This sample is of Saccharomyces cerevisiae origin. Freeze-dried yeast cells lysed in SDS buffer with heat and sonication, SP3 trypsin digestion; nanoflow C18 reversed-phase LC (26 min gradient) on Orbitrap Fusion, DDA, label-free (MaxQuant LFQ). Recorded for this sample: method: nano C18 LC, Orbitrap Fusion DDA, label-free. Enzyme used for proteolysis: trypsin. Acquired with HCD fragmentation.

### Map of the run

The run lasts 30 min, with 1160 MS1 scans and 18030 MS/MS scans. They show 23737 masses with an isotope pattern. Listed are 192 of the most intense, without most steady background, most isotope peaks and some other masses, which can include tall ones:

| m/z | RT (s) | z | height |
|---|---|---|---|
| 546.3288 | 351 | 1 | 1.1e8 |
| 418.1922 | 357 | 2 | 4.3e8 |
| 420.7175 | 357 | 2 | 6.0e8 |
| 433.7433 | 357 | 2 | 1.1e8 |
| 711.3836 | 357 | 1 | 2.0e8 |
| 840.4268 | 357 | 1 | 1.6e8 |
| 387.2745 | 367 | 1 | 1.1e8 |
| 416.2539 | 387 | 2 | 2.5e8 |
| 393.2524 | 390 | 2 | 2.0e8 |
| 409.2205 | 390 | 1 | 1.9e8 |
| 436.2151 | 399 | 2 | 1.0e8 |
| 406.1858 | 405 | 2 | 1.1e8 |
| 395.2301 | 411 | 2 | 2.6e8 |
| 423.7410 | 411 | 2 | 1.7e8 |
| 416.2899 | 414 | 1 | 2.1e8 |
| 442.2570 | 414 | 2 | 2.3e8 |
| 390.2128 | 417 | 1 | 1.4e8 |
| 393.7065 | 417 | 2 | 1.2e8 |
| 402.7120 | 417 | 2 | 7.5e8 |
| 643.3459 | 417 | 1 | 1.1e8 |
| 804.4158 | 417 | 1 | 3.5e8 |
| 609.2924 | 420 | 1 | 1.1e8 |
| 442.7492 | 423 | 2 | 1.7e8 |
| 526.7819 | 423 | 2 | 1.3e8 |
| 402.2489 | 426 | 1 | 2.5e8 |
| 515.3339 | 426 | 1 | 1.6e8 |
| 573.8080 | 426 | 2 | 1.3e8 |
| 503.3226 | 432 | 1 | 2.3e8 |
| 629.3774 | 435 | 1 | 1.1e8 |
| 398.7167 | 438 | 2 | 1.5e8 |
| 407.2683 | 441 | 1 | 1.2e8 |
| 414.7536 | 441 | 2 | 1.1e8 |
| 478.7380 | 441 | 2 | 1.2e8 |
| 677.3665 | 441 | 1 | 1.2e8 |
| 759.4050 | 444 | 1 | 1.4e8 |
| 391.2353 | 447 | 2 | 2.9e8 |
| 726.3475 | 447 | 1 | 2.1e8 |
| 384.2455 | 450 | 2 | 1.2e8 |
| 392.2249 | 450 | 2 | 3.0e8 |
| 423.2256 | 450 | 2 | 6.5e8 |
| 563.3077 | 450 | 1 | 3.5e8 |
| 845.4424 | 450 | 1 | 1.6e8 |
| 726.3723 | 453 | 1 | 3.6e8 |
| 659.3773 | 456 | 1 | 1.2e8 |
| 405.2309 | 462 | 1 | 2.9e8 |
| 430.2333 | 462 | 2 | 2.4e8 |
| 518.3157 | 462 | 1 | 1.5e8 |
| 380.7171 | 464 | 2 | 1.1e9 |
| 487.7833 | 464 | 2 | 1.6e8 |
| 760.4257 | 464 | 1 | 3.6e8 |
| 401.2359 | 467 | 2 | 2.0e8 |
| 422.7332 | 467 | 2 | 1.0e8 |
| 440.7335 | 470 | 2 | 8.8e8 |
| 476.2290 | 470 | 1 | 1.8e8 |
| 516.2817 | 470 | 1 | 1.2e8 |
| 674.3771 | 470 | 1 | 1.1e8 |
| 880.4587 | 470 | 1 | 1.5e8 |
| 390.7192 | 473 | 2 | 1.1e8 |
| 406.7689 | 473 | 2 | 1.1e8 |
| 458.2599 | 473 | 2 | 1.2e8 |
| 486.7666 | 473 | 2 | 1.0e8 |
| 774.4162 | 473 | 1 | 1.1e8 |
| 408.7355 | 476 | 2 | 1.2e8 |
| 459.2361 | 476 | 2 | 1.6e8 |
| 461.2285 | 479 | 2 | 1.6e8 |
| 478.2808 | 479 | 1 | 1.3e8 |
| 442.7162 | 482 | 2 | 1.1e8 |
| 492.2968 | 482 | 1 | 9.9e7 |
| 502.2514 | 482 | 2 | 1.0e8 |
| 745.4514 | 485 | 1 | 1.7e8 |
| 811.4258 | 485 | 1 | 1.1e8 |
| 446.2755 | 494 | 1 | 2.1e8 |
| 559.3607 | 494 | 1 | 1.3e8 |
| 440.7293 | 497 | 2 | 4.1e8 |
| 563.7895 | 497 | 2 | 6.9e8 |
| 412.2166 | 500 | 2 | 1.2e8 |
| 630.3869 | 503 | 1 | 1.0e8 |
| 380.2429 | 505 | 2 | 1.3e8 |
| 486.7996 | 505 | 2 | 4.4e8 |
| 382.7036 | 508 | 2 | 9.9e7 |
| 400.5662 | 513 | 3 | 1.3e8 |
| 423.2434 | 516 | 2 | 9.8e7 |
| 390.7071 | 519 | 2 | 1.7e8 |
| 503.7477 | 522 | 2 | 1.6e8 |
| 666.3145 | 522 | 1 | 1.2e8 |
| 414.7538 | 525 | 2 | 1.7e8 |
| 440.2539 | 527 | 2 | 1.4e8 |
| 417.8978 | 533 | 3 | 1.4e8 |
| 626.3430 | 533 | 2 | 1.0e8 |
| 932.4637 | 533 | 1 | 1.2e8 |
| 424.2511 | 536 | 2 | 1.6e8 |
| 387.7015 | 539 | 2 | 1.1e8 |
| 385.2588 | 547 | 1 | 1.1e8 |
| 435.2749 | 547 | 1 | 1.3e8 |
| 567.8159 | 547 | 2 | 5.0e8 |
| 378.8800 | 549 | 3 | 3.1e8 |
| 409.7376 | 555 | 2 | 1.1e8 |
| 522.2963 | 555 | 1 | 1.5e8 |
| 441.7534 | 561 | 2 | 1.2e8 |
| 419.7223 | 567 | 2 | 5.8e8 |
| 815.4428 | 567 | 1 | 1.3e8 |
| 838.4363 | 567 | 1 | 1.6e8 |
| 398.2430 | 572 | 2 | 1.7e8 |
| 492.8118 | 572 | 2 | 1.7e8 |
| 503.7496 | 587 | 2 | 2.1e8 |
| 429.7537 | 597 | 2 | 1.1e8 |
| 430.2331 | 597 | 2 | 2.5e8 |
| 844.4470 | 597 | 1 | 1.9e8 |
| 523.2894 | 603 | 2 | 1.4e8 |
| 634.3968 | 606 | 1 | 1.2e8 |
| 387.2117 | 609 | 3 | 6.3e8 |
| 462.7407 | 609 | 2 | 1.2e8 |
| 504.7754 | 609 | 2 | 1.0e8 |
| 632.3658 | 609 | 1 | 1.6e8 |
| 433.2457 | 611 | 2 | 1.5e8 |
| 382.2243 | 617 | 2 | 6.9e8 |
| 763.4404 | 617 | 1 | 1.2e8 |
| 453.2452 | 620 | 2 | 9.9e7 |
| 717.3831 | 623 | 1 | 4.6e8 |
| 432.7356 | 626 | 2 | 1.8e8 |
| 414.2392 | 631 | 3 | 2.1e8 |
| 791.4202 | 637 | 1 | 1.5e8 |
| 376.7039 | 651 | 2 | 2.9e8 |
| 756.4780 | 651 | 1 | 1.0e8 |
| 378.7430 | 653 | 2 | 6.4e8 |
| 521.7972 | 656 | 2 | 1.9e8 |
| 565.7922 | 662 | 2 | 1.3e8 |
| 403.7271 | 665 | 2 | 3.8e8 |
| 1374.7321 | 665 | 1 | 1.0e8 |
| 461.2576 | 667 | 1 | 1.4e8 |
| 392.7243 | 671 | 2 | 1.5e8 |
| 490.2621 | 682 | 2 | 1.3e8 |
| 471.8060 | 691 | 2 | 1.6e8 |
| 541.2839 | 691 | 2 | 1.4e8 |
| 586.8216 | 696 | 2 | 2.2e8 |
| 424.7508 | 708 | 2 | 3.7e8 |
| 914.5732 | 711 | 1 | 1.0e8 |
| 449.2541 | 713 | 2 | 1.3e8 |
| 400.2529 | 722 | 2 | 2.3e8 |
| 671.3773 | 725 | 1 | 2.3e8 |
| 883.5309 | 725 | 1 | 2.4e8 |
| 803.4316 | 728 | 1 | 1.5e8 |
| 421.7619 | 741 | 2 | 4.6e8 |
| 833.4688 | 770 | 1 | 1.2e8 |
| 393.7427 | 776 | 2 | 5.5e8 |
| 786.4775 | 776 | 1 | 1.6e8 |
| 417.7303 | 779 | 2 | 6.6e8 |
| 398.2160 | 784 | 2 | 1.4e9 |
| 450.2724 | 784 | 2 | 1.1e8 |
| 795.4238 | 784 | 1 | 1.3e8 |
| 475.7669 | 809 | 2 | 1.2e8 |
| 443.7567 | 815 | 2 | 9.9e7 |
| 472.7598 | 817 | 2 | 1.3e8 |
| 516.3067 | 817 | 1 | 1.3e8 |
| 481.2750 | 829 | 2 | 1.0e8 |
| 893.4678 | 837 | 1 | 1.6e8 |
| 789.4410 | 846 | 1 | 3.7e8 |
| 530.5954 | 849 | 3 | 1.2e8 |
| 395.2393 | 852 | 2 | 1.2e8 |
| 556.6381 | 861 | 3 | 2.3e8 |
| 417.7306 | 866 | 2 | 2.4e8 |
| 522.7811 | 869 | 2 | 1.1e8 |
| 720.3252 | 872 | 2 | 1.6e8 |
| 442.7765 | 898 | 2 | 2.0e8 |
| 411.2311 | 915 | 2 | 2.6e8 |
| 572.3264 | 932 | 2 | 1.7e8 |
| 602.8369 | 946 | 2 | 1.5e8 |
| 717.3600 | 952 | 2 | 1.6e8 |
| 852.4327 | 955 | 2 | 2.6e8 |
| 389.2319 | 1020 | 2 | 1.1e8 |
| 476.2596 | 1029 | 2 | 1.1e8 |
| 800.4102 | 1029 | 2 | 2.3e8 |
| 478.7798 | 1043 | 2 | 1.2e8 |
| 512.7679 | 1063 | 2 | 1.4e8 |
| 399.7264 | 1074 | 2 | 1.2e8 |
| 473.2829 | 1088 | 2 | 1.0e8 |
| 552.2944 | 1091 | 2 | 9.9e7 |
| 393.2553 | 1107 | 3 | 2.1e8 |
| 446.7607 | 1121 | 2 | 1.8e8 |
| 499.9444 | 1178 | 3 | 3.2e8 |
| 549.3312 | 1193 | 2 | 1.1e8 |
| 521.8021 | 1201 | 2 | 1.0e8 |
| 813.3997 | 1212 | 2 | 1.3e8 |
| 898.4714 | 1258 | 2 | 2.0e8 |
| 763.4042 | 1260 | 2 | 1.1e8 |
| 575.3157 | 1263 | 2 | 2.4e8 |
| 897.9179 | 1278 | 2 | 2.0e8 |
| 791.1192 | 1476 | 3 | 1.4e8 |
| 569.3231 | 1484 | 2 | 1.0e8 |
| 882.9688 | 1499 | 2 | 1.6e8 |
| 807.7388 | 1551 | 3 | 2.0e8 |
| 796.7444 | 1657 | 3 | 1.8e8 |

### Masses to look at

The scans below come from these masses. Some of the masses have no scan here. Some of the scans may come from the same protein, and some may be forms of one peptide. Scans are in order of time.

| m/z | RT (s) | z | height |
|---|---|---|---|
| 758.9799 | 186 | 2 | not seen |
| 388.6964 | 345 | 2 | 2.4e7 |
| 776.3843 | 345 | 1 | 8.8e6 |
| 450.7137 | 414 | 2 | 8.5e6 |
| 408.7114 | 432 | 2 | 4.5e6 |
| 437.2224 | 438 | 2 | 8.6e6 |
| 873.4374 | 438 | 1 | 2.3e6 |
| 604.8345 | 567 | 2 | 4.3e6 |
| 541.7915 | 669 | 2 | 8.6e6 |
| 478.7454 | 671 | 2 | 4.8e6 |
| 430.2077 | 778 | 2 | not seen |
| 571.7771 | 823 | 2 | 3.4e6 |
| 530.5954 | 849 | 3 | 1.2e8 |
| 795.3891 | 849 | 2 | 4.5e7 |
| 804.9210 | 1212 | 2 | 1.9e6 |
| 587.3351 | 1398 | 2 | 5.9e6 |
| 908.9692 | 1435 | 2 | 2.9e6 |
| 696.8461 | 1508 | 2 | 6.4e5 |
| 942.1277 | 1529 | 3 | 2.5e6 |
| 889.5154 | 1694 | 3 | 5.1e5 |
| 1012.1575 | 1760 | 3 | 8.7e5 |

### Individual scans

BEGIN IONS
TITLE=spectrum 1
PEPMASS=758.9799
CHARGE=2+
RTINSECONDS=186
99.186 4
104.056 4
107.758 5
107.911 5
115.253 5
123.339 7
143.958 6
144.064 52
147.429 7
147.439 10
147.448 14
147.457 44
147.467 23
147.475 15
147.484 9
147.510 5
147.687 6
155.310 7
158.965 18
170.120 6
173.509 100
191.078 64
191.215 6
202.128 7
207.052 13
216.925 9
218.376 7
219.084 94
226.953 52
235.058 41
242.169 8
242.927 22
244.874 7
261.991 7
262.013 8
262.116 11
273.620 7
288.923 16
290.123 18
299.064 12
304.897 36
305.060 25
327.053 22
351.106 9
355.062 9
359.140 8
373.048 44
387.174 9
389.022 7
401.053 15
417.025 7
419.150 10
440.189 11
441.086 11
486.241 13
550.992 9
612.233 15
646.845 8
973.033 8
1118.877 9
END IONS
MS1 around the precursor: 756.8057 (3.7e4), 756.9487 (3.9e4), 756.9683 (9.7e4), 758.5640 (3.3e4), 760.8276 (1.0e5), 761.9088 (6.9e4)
Sequence: unknown

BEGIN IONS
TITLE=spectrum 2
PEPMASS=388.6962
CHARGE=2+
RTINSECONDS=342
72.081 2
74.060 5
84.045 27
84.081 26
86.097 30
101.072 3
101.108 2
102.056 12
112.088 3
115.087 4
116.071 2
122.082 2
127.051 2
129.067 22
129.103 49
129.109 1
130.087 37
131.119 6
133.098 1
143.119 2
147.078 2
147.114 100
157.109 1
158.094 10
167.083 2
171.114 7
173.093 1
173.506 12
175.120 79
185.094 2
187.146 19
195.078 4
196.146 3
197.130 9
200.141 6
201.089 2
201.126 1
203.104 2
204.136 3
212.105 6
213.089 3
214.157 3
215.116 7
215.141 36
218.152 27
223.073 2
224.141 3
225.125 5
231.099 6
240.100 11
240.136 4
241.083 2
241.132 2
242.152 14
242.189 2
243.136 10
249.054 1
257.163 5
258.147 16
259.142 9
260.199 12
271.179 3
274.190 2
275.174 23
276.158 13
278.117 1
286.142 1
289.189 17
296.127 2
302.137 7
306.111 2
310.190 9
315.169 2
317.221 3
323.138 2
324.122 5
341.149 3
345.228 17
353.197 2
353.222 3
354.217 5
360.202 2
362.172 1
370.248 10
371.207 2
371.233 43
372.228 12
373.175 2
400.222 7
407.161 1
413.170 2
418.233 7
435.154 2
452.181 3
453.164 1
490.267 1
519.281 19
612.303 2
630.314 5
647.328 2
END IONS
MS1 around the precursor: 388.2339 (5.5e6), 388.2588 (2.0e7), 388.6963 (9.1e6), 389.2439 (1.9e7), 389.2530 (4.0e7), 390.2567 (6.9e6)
Sequence: EQTEAAK (confidence 0.99)
Protein: Large ribosomal subunit protein eL34A (RPL34A, P87262) (or a close relative)
Peaks accounted for: y1 at 147.114, y2 at 218.152, y3 at 289.189, y4 at 418.233, y5 at 519.281, y1-H2O at 129.103, y1-NH3 at 130.087, y2-H2O at 200.141, y2-NH3 at 201.126, y3-H2O at 271.179, y4-H2O at 400.222, y6-NH3 at 630.314, y6-H2O^2 at 315.169, b2-H2O at 240.100, b2-NH3 at 241.083, b3-H2O at 341.149, a1 at 102.056, int TEA at 302.137, int TEAA at 373.175, Imm-T at 74.060, Imm-E-H2O at 84.045, Imm-K-NH3 at 84.081, Imm-Q at 101.072, Imm-K at 101.108

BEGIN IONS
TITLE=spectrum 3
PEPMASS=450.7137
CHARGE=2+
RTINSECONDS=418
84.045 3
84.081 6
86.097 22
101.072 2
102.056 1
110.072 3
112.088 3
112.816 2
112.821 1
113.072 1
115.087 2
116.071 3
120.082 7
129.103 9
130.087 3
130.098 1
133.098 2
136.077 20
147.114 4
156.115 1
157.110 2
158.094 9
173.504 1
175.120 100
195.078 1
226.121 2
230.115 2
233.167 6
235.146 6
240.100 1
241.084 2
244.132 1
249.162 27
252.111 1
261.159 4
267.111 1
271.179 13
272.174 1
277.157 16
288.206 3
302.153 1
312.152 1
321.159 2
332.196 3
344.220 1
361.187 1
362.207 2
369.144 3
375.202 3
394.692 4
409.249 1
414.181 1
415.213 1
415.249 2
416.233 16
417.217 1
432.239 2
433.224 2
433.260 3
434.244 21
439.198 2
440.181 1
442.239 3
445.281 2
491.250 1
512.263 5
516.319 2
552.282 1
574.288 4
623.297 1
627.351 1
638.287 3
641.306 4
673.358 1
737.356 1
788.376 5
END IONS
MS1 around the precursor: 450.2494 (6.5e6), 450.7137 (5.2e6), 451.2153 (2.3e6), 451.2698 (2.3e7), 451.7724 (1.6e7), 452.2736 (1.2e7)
Sequence: YVM[Oxidation]ESGAK (confidence 0.90)
Protein: Small ribosomal subunit protein uS3 (RPS3, P05750)
Peaks accounted for: y1 at 147.114, y4 at 362.207, y5 at 491.250, y6 at 638.287, y7 at 737.356, y1-H2O at 129.103, y1-NH3 at 130.087, y6-CH4SO at 574.288, y7-CH4SO at 673.358, a2 at 235.146, Imm-E-H2O at 84.045, Imm-K-NH3 at 84.081, Imm-E at 102.056, Imm-Y at 136.077

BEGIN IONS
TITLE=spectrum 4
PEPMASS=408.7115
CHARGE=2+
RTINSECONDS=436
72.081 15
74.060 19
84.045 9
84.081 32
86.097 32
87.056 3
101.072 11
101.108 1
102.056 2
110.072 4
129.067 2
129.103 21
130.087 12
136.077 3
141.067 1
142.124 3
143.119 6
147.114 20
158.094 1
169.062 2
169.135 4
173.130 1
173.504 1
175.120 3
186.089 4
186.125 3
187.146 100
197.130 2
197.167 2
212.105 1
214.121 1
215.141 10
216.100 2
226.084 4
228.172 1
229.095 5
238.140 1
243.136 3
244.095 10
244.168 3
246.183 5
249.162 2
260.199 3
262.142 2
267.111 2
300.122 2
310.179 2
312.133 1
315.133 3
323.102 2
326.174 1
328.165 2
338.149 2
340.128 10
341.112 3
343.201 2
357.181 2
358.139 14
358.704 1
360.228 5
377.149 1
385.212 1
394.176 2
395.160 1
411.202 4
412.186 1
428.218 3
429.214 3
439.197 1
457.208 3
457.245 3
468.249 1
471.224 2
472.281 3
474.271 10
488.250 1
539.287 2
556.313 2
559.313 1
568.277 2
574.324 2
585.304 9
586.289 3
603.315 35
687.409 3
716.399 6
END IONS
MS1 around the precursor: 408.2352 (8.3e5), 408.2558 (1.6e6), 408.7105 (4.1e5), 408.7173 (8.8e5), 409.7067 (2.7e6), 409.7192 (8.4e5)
Sequence: TNEPLDK (confidence 0.90)
Protein: Succinate dehydrogenase assembly factor 2, mitochondrial (SDH5, Q08230)
Peaks accounted for: y1 at 147.114, y2 at 262.142, y4 at 472.281, b2 at 216.100, y1-H2O at 129.103, y1-NH3 at 130.087, a1 at 74.060, Imm-E-H2O at 84.045, Imm-K-NH3 at 84.081, Imm-L/I at 86.097, Imm-N at 87.056, Imm-K at 101.108, Imm-E at 102.056

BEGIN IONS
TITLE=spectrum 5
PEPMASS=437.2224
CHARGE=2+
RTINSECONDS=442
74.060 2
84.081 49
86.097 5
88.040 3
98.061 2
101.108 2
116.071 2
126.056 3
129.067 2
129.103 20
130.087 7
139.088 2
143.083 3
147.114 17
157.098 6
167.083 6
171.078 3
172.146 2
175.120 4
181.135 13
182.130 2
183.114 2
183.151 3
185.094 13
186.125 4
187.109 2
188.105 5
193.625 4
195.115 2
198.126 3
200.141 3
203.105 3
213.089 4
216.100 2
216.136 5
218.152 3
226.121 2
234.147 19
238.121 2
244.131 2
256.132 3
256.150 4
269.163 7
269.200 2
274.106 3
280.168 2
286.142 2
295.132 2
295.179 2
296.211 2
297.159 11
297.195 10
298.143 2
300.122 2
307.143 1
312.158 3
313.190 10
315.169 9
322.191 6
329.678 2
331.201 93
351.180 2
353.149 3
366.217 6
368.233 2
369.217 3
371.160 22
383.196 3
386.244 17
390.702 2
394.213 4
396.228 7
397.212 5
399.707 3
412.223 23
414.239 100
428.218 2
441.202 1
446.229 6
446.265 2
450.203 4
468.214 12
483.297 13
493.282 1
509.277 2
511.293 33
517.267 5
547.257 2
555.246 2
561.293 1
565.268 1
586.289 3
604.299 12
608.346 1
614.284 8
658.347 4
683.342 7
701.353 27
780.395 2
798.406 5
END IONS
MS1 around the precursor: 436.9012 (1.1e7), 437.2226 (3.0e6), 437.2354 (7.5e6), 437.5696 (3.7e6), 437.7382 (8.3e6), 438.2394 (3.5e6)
Sequence: NTPDVEAK (confidence 0.90)
Protein: Protease B inhibitor 2 (PBI2, P0CT04)
Peaks accounted for: y1 at 147.114, y2 at 218.152, y4 at 446.265, y5 at 561.293, y6 at 658.347, y6^2 at 329.678, b2 at 216.100, y1-H2O at 129.103, y1-NH3 at 130.087, a2 at 188.105, prec-H2O^2 at 428.218, Imm-T at 74.060, Imm-K-NH3 at 84.081, Imm-D at 88.040, Imm-K at 101.108
Probable co-eluting peptide: KADVPPPSADPSK, 3+, precursor 436.90. Ions: b2 at 200.141, y2 at 234.147, b3 at 315.169, y3 at 331.201, b4 at 414.239, y4 at 446.229, b5 at 511.293, y5 at 517.267, y6 at 604.299, b6 at 608.346, y7 at 701.353, y8 at 798.406

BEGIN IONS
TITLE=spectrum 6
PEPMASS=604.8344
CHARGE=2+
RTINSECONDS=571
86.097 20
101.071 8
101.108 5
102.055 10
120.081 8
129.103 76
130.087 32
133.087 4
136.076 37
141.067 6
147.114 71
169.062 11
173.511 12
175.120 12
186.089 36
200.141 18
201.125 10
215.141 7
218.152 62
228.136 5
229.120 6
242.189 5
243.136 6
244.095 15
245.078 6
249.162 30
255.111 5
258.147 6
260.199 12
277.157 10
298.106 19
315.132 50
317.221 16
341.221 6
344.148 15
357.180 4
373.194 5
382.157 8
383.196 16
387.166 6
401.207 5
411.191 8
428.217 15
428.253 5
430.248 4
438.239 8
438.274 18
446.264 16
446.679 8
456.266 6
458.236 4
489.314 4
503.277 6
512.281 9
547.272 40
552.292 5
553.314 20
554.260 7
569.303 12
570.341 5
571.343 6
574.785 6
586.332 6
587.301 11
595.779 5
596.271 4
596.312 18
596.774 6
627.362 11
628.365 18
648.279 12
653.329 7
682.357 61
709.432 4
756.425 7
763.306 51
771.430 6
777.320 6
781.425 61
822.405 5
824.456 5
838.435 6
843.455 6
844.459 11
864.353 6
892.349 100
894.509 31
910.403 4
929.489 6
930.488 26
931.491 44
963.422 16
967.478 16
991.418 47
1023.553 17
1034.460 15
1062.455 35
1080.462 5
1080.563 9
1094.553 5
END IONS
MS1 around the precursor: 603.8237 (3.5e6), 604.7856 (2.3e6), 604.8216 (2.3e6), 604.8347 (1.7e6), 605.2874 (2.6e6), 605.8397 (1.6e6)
Sequence: KLEGTIEYQK (confidence 0.99)
Protein: 26S proteasome subunit RPT4 (RPT4, P53549)
Peaks accounted for: y1 at 147.114, y3 at 438.239, y7 at 838.435, y8 at 967.478, y9 at 1080.563, b2 at 242.189, b4 at 428.253, b7 at 771.430, y1-H2O at 129.103, y1-NH3 at 130.087, y2-NH3 at 258.147, a1 at 101.108, Imm-L/I at 86.097, Imm-Q at 101.071, Imm-E at 102.055, Imm-Y at 136.076

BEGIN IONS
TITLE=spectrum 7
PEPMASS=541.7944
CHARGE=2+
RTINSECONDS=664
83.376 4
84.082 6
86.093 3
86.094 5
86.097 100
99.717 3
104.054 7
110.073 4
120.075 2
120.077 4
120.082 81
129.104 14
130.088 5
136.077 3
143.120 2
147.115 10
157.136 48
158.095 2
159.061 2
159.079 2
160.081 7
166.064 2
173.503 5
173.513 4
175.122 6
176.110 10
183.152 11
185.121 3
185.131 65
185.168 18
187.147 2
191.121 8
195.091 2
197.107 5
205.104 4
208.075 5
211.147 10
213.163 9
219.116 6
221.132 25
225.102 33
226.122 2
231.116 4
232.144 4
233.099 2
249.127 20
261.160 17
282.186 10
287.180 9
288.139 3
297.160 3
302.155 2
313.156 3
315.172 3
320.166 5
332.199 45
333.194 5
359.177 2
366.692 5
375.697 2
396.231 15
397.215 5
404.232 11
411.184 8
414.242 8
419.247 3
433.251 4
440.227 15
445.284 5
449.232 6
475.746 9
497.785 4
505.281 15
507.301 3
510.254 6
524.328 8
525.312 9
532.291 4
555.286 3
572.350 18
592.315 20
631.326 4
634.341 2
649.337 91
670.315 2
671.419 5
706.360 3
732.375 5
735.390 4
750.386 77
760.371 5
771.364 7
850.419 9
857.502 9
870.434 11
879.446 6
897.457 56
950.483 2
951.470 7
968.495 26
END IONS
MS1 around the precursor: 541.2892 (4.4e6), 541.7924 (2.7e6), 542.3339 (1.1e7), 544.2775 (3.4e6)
Sequence: VIVTDYSTGK (confidence 0.90)
Protein: Congo red hypersensitive protein 1 (CRH1, P53301)
Peaks accounted for: y1 at 147.115, y5 at 555.286, y6 at 670.315, y7 at 771.364, y8 at 870.434, b2 at 213.163, y1-H2O at 129.104, y1-NH3 at 130.088, a2 at 185.168, Imm-K-NH3 at 84.082, Imm-L/I at 86.097, Imm-Y at 136.077

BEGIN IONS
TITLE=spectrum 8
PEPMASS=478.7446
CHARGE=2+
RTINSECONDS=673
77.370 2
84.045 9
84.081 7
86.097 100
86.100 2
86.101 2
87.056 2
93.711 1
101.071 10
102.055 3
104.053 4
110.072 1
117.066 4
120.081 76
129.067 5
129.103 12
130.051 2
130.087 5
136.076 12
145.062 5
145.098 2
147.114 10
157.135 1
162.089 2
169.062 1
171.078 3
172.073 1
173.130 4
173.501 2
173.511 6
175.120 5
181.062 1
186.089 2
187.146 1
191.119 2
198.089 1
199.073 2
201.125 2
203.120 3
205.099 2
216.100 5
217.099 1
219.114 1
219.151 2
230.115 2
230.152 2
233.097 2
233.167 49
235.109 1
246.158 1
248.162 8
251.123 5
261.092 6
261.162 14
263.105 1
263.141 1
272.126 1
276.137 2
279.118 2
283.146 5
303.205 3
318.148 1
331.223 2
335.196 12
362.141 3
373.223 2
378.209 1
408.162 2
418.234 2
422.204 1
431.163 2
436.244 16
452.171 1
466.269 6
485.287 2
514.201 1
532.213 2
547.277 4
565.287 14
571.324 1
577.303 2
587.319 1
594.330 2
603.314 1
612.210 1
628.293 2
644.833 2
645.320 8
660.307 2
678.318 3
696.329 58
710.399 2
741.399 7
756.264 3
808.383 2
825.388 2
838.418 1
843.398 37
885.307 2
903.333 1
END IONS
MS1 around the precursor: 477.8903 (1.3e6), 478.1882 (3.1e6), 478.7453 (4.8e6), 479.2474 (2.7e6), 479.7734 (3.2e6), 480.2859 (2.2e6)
Sequence: IFMETSTK (confidence 0.99)
Protein: GTP-binding protein YPT6 (YPT6, Q99260)
Peaks accounted for: y1 at 147.114, y2 at 248.162, y3 at 335.196, y4 at 436.244, y5 at 565.287, y5^2 at 283.146, y6 at 696.329, y7 at 843.398, y7^2 at 422.204, b2 at 261.162, y1-H2O at 129.103, y1-NH3 at 130.087, y2-H2O at 230.152, y4-H2O at 418.234, y5-H2O at 547.277, y6-H2O at 678.318, y7-H2O at 825.388, a2 at 233.167, int ME-CO at 233.097, int FM-CO at 251.123, int ME at 261.092, int FM at 279.118, int MET at 362.141, int FME at 408.162, Imm-E-H2O at 84.045, Imm-K-NH3 at 84.081, Imm-L/I at 86.097, Imm-E at 102.055, Imm-M at 104.053, Imm-F at 120.081

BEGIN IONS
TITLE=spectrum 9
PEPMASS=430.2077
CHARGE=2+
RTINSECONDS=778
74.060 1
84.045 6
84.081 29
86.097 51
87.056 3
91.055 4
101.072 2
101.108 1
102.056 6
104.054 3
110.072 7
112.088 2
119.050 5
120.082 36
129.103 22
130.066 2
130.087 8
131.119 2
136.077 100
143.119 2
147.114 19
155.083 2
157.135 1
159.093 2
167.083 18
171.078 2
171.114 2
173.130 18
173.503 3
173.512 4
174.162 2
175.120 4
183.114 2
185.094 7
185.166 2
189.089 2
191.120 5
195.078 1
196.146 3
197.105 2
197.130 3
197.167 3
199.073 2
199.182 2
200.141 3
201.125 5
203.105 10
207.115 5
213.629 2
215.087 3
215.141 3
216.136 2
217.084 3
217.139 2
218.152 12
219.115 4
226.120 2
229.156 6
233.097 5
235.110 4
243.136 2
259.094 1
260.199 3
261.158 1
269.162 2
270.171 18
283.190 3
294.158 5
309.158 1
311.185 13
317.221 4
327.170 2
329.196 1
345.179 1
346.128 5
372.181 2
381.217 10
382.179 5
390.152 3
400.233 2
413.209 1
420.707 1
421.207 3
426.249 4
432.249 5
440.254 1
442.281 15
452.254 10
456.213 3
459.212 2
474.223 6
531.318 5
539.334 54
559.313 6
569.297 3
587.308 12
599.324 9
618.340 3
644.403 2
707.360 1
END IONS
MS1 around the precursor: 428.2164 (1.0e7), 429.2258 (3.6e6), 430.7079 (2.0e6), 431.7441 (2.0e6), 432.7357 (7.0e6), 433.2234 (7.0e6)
Sequence: EMFAYAK (confidence 0.98)
Protein: 26S proteasome subunit RPT4 (RPT4, P53549)
Peaks accounted for: y1 at 147.114, y2 at 218.152, y3 at 381.217, y4 at 452.254, y5 at 599.324, y1-H2O at 129.103, y1-NH3 at 130.087, y2-H2O at 200.141, y2-NH3 at 201.125, b3-H2O at 390.152, a1 at 102.056, a2 at 233.097, prec-H2O^2 at 421.207, int FAY at 382.179, Imm-E-H2O at 84.045, Imm-K-NH3 at 84.081, Imm-K at 101.108, Imm-M at 104.054, Imm-F at 120.082, Imm-Y at 136.077

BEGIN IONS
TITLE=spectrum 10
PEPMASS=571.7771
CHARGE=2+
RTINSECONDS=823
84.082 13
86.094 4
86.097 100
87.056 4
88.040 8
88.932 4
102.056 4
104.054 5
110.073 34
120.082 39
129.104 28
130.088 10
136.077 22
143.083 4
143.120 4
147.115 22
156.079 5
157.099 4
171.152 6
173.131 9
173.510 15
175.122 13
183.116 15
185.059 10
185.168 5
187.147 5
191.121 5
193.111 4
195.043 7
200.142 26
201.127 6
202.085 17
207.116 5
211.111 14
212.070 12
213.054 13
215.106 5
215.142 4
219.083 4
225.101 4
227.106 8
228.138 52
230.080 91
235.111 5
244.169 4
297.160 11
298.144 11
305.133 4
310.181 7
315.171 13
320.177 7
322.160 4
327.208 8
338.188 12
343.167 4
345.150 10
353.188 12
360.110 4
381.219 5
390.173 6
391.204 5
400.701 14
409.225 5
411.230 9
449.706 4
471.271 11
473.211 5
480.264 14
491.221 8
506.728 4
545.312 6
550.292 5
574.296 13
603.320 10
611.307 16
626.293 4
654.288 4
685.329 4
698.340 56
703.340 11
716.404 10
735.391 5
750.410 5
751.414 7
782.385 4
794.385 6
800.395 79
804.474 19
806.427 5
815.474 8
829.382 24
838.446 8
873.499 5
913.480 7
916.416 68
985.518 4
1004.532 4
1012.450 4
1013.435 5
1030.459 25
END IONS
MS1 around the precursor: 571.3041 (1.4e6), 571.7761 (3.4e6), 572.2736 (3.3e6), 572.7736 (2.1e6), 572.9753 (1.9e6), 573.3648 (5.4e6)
Sequence: DNLPEYTYK (confidence 0.99)
Protein: Guanine nucleotide exchange factor SRM1 (SRM1, P21827)
Peaks accounted for: y1 at 147.115, y2 at 310.181, y3 at 411.230, y4 at 574.296, y5 at 703.340, y6 at 800.395, y6^2 at 400.701, y7 at 913.480, b2 at 230.080, b3 at 343.167, y1-H2O at 129.104, y1-NH3 at 130.088, y5-H2O at 685.329, y6-H2O at 782.385, b2-H2O at 212.070, b2-NH3 at 213.054, a1 at 88.040, a2 at 202.085, a3 at 315.171, int PEY at 390.173, int PEYT at 491.221, int PEYTY at 654.288, Imm-K-NH3 at 84.082, Imm-L/I at 86.097, Imm-N at 87.056, Imm-E at 102.056, Imm-Y at 136.077

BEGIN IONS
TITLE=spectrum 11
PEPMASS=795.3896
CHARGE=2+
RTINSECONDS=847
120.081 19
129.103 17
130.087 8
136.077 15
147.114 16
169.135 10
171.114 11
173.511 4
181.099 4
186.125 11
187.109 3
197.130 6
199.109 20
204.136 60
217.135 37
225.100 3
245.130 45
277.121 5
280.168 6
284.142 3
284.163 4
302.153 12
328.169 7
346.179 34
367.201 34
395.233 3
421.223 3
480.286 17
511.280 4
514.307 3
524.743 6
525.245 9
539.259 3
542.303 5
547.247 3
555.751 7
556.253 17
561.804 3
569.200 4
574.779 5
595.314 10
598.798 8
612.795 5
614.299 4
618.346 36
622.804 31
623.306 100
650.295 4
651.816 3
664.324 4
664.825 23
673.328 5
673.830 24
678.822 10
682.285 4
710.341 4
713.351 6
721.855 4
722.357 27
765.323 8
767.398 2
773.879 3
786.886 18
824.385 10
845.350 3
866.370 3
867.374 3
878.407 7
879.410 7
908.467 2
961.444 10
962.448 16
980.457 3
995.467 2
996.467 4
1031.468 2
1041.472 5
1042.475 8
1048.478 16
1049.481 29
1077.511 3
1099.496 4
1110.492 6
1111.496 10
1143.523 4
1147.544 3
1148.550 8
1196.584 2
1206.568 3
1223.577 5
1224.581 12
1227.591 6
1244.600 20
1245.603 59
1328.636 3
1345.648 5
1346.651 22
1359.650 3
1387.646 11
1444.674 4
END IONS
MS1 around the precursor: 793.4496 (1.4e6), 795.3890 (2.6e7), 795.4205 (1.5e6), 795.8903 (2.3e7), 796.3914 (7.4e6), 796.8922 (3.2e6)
Sequence: FPTPVSHNDDLYGK (confidence 0.99)
Protein: Large ribosomal subunit protein uL1A (RPL1A, P0CX43)
Peaks accounted for: y1 at 147.114, y2 at 204.136, y3 at 367.201, y4 at 480.286, y5 at 595.314, y6 at 710.341, y7 at 824.385, y8 at 961.444, y9 at 1048.478, y9^2 at 524.743, y10 at 1147.544, y11 at 1244.600, y11^2 at 622.804, y12 at 1345.648, y12^2 at 673.328, y13^2 at 721.855, b2 at 245.130, b3 at 346.179, b5 at 542.303, b9 at 995.467, b10 at 1110.492, b10^2 at 555.751, b11 at 1223.577, y1-H2O at 129.103, y1-NH3 at 130.087, y2-H2O at 186.125, y2-NH3 at 187.109, y12-H2O^2 at 664.324, b3-H2O at 328.169, a2 at 217.135, a5 at 514.307, int PVS at 284.163, int PTPV at 395.233, int PVSH at 421.223, int PVSHND at 650.295, Imm-F at 120.081, Imm-Y at 136.077

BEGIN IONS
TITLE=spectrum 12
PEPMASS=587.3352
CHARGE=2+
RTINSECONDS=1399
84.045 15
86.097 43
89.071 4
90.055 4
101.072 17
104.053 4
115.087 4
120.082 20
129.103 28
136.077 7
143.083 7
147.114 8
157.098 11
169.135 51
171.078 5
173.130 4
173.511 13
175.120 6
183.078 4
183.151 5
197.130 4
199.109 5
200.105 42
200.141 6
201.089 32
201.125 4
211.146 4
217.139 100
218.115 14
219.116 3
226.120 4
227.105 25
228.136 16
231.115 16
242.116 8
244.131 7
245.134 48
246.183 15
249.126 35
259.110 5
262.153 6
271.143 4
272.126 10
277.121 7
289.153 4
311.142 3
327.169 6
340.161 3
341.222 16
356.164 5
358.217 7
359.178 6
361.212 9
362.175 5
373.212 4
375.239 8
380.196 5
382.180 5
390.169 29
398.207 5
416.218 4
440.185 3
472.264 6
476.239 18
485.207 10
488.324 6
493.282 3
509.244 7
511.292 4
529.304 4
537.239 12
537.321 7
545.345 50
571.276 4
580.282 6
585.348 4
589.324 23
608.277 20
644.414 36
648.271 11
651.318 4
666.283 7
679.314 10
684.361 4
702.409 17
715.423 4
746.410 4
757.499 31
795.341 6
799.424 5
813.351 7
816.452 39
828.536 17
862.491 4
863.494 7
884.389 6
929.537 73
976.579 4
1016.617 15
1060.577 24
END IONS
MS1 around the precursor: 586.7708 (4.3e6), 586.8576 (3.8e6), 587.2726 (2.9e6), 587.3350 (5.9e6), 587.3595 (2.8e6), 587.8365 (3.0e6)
Sequence: IMLNLIDDVK (confidence 0.99)
Protein: 26S proteasome regulatory subunit RPN6 (RPN6, Q12377)
Peaks accounted for: y1 at 147.114, y2 at 246.183, y3 at 361.212, y4 at 476.239, y5 at 589.324, y6 at 702.409, y7 at 816.452, y8 at 929.537, y9 at 1060.577, b2 at 245.134, b3 at 358.217, b4 at 472.264, b5 at 585.348, y1-H2O at 129.103, y7-NH3 at 799.424, a2 at 217.139, int LNL at 341.222, int MLN at 359.178, Imm-L/I at 86.097, Imm-M at 104.053

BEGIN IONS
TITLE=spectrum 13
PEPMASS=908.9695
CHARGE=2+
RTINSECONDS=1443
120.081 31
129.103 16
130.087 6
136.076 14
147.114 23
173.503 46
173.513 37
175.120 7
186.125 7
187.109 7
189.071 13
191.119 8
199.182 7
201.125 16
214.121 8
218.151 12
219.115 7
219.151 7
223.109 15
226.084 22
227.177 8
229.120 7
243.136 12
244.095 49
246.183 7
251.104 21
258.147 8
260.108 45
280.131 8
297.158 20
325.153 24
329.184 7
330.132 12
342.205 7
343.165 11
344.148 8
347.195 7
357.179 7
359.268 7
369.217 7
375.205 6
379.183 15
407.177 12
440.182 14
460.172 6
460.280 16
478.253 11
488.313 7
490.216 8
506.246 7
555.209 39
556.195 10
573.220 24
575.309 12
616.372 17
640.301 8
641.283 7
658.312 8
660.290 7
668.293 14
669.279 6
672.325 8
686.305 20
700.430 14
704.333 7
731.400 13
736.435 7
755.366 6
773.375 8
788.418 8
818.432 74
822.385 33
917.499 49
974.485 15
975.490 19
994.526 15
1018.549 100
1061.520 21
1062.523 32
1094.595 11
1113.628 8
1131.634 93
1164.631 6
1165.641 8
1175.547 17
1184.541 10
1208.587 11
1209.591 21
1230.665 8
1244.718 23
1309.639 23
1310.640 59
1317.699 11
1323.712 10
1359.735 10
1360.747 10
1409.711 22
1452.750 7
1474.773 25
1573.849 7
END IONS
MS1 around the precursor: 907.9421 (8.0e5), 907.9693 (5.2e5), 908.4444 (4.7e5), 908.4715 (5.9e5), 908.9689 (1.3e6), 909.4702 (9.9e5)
Sequence: ENVDDILTVSDQELVK (confidence 0.99)
Protein: L-threo-3-hydroxyaspartate ammonia-lyase (SRY1, P36007)
Peaks accounted for: y1 at 147.114, y2 at 246.183, y3 at 359.268, y4 at 488.313, y5 at 616.372, y6 at 731.400, y7 at 818.432, y8 at 917.499, y9 at 1018.549, y10 at 1131.634, y11 at 1244.718, y12 at 1359.735, y13 at 1474.773, y14 at 1573.849, b2 at 244.095, b3 at 343.165, b5 at 573.220, b6 at 686.305, y1-H2O at 129.103, y1-NH3 at 130.087, y10-H2O at 1113.628, b2-H2O at 226.084, b3-H2O at 325.153, b4-H2O at 440.182, b5-H2O at 555.209, b5-NH3 at 556.195, b6-H2O at 668.293, b6-NH3 at 669.279, b11-NH3 at 1184.541, a6 at 658.312, int NV-CO at 186.125, int VS at 187.109, int IL-CO at 199.182, int TV at 201.125, int NV at 214.121, int IL at 227.177, int DI at 229.120, int EL at 243.136, int VDD at 330.132, int DIL at 342.205, int DDI at 344.148, int SDQE at 460.172, y12 13C at 1360.747

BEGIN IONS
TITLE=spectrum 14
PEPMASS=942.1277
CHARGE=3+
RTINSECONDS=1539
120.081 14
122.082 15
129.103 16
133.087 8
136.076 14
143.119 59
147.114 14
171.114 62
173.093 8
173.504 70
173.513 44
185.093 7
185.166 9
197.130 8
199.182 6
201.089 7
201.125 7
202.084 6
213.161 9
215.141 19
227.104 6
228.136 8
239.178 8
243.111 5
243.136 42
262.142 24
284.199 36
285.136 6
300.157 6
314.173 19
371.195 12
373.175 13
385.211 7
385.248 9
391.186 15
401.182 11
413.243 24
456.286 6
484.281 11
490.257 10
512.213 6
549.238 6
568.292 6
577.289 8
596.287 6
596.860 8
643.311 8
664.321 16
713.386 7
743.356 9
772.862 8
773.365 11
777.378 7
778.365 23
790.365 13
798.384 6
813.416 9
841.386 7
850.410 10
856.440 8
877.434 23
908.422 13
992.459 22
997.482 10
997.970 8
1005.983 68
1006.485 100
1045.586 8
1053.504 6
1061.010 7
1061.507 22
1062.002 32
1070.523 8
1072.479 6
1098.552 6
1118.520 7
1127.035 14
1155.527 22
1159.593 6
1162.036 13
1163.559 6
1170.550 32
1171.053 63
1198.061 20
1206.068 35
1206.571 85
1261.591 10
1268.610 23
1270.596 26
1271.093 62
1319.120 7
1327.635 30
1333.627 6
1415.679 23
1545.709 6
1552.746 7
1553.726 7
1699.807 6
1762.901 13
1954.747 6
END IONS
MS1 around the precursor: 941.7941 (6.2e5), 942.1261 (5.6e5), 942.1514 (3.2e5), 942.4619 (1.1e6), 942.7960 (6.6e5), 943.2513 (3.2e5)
Sequence: unknown

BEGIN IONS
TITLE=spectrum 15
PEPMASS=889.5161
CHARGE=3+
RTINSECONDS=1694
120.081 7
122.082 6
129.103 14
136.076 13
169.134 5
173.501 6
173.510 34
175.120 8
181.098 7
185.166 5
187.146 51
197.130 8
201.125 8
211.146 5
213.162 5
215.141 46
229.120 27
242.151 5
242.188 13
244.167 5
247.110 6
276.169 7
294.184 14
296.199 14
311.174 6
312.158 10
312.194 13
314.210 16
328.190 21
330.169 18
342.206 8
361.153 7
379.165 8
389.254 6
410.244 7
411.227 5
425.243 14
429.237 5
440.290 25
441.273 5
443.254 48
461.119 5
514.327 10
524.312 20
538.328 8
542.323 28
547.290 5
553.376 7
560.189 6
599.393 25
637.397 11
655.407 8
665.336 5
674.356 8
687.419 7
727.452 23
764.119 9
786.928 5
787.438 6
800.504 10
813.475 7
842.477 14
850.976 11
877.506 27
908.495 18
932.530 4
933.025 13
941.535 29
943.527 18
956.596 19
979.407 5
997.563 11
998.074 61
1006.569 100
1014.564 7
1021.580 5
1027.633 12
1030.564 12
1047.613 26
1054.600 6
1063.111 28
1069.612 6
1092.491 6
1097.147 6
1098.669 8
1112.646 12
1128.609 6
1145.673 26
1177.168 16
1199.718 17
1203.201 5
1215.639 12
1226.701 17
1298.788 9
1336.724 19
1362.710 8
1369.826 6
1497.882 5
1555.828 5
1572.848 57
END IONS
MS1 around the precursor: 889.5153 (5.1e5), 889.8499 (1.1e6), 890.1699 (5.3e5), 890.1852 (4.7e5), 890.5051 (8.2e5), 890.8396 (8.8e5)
Sequence: TIVEVLPTLKPIFSNATDQPILTR (confidence 0.99)
Protein: Ubiquitin fusion degradation protein 4 (UFD4, P33202)
Peaks accounted for: y1 at 175.120, y2 at 276.169, y3 at 389.254, y5 at 599.393, y6 at 727.452, y7 at 842.477, y8 at 943.527, y9 at 1014.564, y10 at 1128.609, y11 at 1215.639, y12 at 1362.710, y14 at 1572.848, y14^2 at 786.928, y15^2 at 850.976, y18^2 at 1006.569, y19^2 at 1063.111, y20^2 at 1112.646, y21^2 at 1177.168, y22^2 at 1226.701, b2 at 215.141, b3 at 314.210, b4 at 443.254, b5 at 542.323, b6 at 655.407, y14-NH3 at 1555.828, y18-H2O^2 at 997.563, y19-NH3^2 at 1054.600, b2-H2O at 197.130, b3-H2O at 296.199, b4-H2O at 425.243, b5-H2O at 524.312, b6-H2O at 637.397, a2 at 187.146, a5 at 514.327, int IV-CO at 185.166, int VE-CO at 201.125, int LP at 211.146, int IV at 213.162, int VE at 229.120, int LK at 242.188, int LPT-H2O at 294.184, int LPT at 312.194, int VEV at 328.190, int IVE at 342.206, int PTLK at 440.290, int IVEV at 441.273, Imm-F at 120.081

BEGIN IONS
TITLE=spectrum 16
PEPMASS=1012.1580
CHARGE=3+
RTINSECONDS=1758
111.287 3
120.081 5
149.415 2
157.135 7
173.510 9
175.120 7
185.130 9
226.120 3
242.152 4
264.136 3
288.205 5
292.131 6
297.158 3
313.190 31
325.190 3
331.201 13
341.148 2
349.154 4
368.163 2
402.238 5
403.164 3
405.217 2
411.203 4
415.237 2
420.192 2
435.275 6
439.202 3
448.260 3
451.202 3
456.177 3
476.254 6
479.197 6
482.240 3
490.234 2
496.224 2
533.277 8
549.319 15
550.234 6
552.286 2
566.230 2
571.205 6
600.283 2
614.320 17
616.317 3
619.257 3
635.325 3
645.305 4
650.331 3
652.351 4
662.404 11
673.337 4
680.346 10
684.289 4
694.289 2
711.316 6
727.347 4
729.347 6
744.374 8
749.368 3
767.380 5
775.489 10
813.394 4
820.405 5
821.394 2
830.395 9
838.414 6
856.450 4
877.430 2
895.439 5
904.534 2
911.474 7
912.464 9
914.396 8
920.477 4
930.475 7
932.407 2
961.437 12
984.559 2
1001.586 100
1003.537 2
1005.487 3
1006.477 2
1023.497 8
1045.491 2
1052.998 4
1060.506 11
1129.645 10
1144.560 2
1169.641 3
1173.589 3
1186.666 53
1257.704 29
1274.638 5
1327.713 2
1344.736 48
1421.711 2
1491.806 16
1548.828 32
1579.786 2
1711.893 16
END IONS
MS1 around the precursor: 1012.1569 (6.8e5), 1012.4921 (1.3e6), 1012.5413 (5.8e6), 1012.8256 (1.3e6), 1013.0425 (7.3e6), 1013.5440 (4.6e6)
Sequence: SVPQANAYVPQDDDLFTLVMTDPDAPSK (confidence 0.90)
Protein: Carboxypeptidase Y inhibitor (TFS1, P14306)
Peaks accounted for: y3 at 331.201, y4 at 402.238, y6 at 614.320, y7 at 729.347, y8 at 830.395, y9 at 961.437, y10 at 1060.506, y11 at 1173.589, y12 at 1274.638, y13 at 1421.711, y19^2 at 1052.998, b9 at 930.475, y3-H2O at 313.190, b7-H2O at 650.331, b8-H2O at 813.394, b9-H2O at 912.464, prec-NH3^3 at 1006.477, Imm-F at 120.081

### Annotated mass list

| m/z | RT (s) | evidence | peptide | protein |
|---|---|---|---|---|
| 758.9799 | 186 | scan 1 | unknown | - |
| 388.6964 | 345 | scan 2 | EQTEAAK | RPL34A (or a close relative) |
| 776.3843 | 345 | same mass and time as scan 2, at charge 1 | EQTEAAK | RPL34A (or a close relative) |
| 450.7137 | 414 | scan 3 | YVM[Oxidation]ESGAK | RPS3 |
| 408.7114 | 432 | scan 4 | TNEPLDK | SDH5 |
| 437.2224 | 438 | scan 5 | NTPDVEAK | PBI2 |
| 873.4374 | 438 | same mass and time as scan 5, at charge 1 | NTPDVEAK | PBI2 |
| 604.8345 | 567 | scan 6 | KLEGTIEYQK | RPT4 |
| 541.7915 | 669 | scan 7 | VIVTDYSTGK | CRH1 |
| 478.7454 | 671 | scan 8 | IFMETSTK | YPT6 |
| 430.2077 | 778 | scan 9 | EMFAYAK | RPT4 |
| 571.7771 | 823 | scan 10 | DNLPEYTYK | SRM1 |
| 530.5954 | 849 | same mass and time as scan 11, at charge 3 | FPTPVSHNDDLYGK | RPL1A |
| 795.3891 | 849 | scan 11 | FPTPVSHNDDLYGK | RPL1A |
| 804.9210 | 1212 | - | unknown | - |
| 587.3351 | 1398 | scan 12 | IMLNLIDDVK | RPN6 |
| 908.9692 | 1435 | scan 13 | ENVDDILTVSDQELVK | SRY1 |
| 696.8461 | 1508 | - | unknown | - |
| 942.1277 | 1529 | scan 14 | unknown | - |
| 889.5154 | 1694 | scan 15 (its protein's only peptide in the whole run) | TIVEVLPTLKPIFSNATDQPILTR | UFD4 (rests on one peptide) |
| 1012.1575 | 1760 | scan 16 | SVPQANAYVPQDDDLFTLVMTDPDAPSK | TFS1 |

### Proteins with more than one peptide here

- Scans 6 and 9: 2 peptides of 26S proteasome subunit RPT4 (RPT4, P53549). These scans cover residues 265-271 and 427-436 of its 437 residues.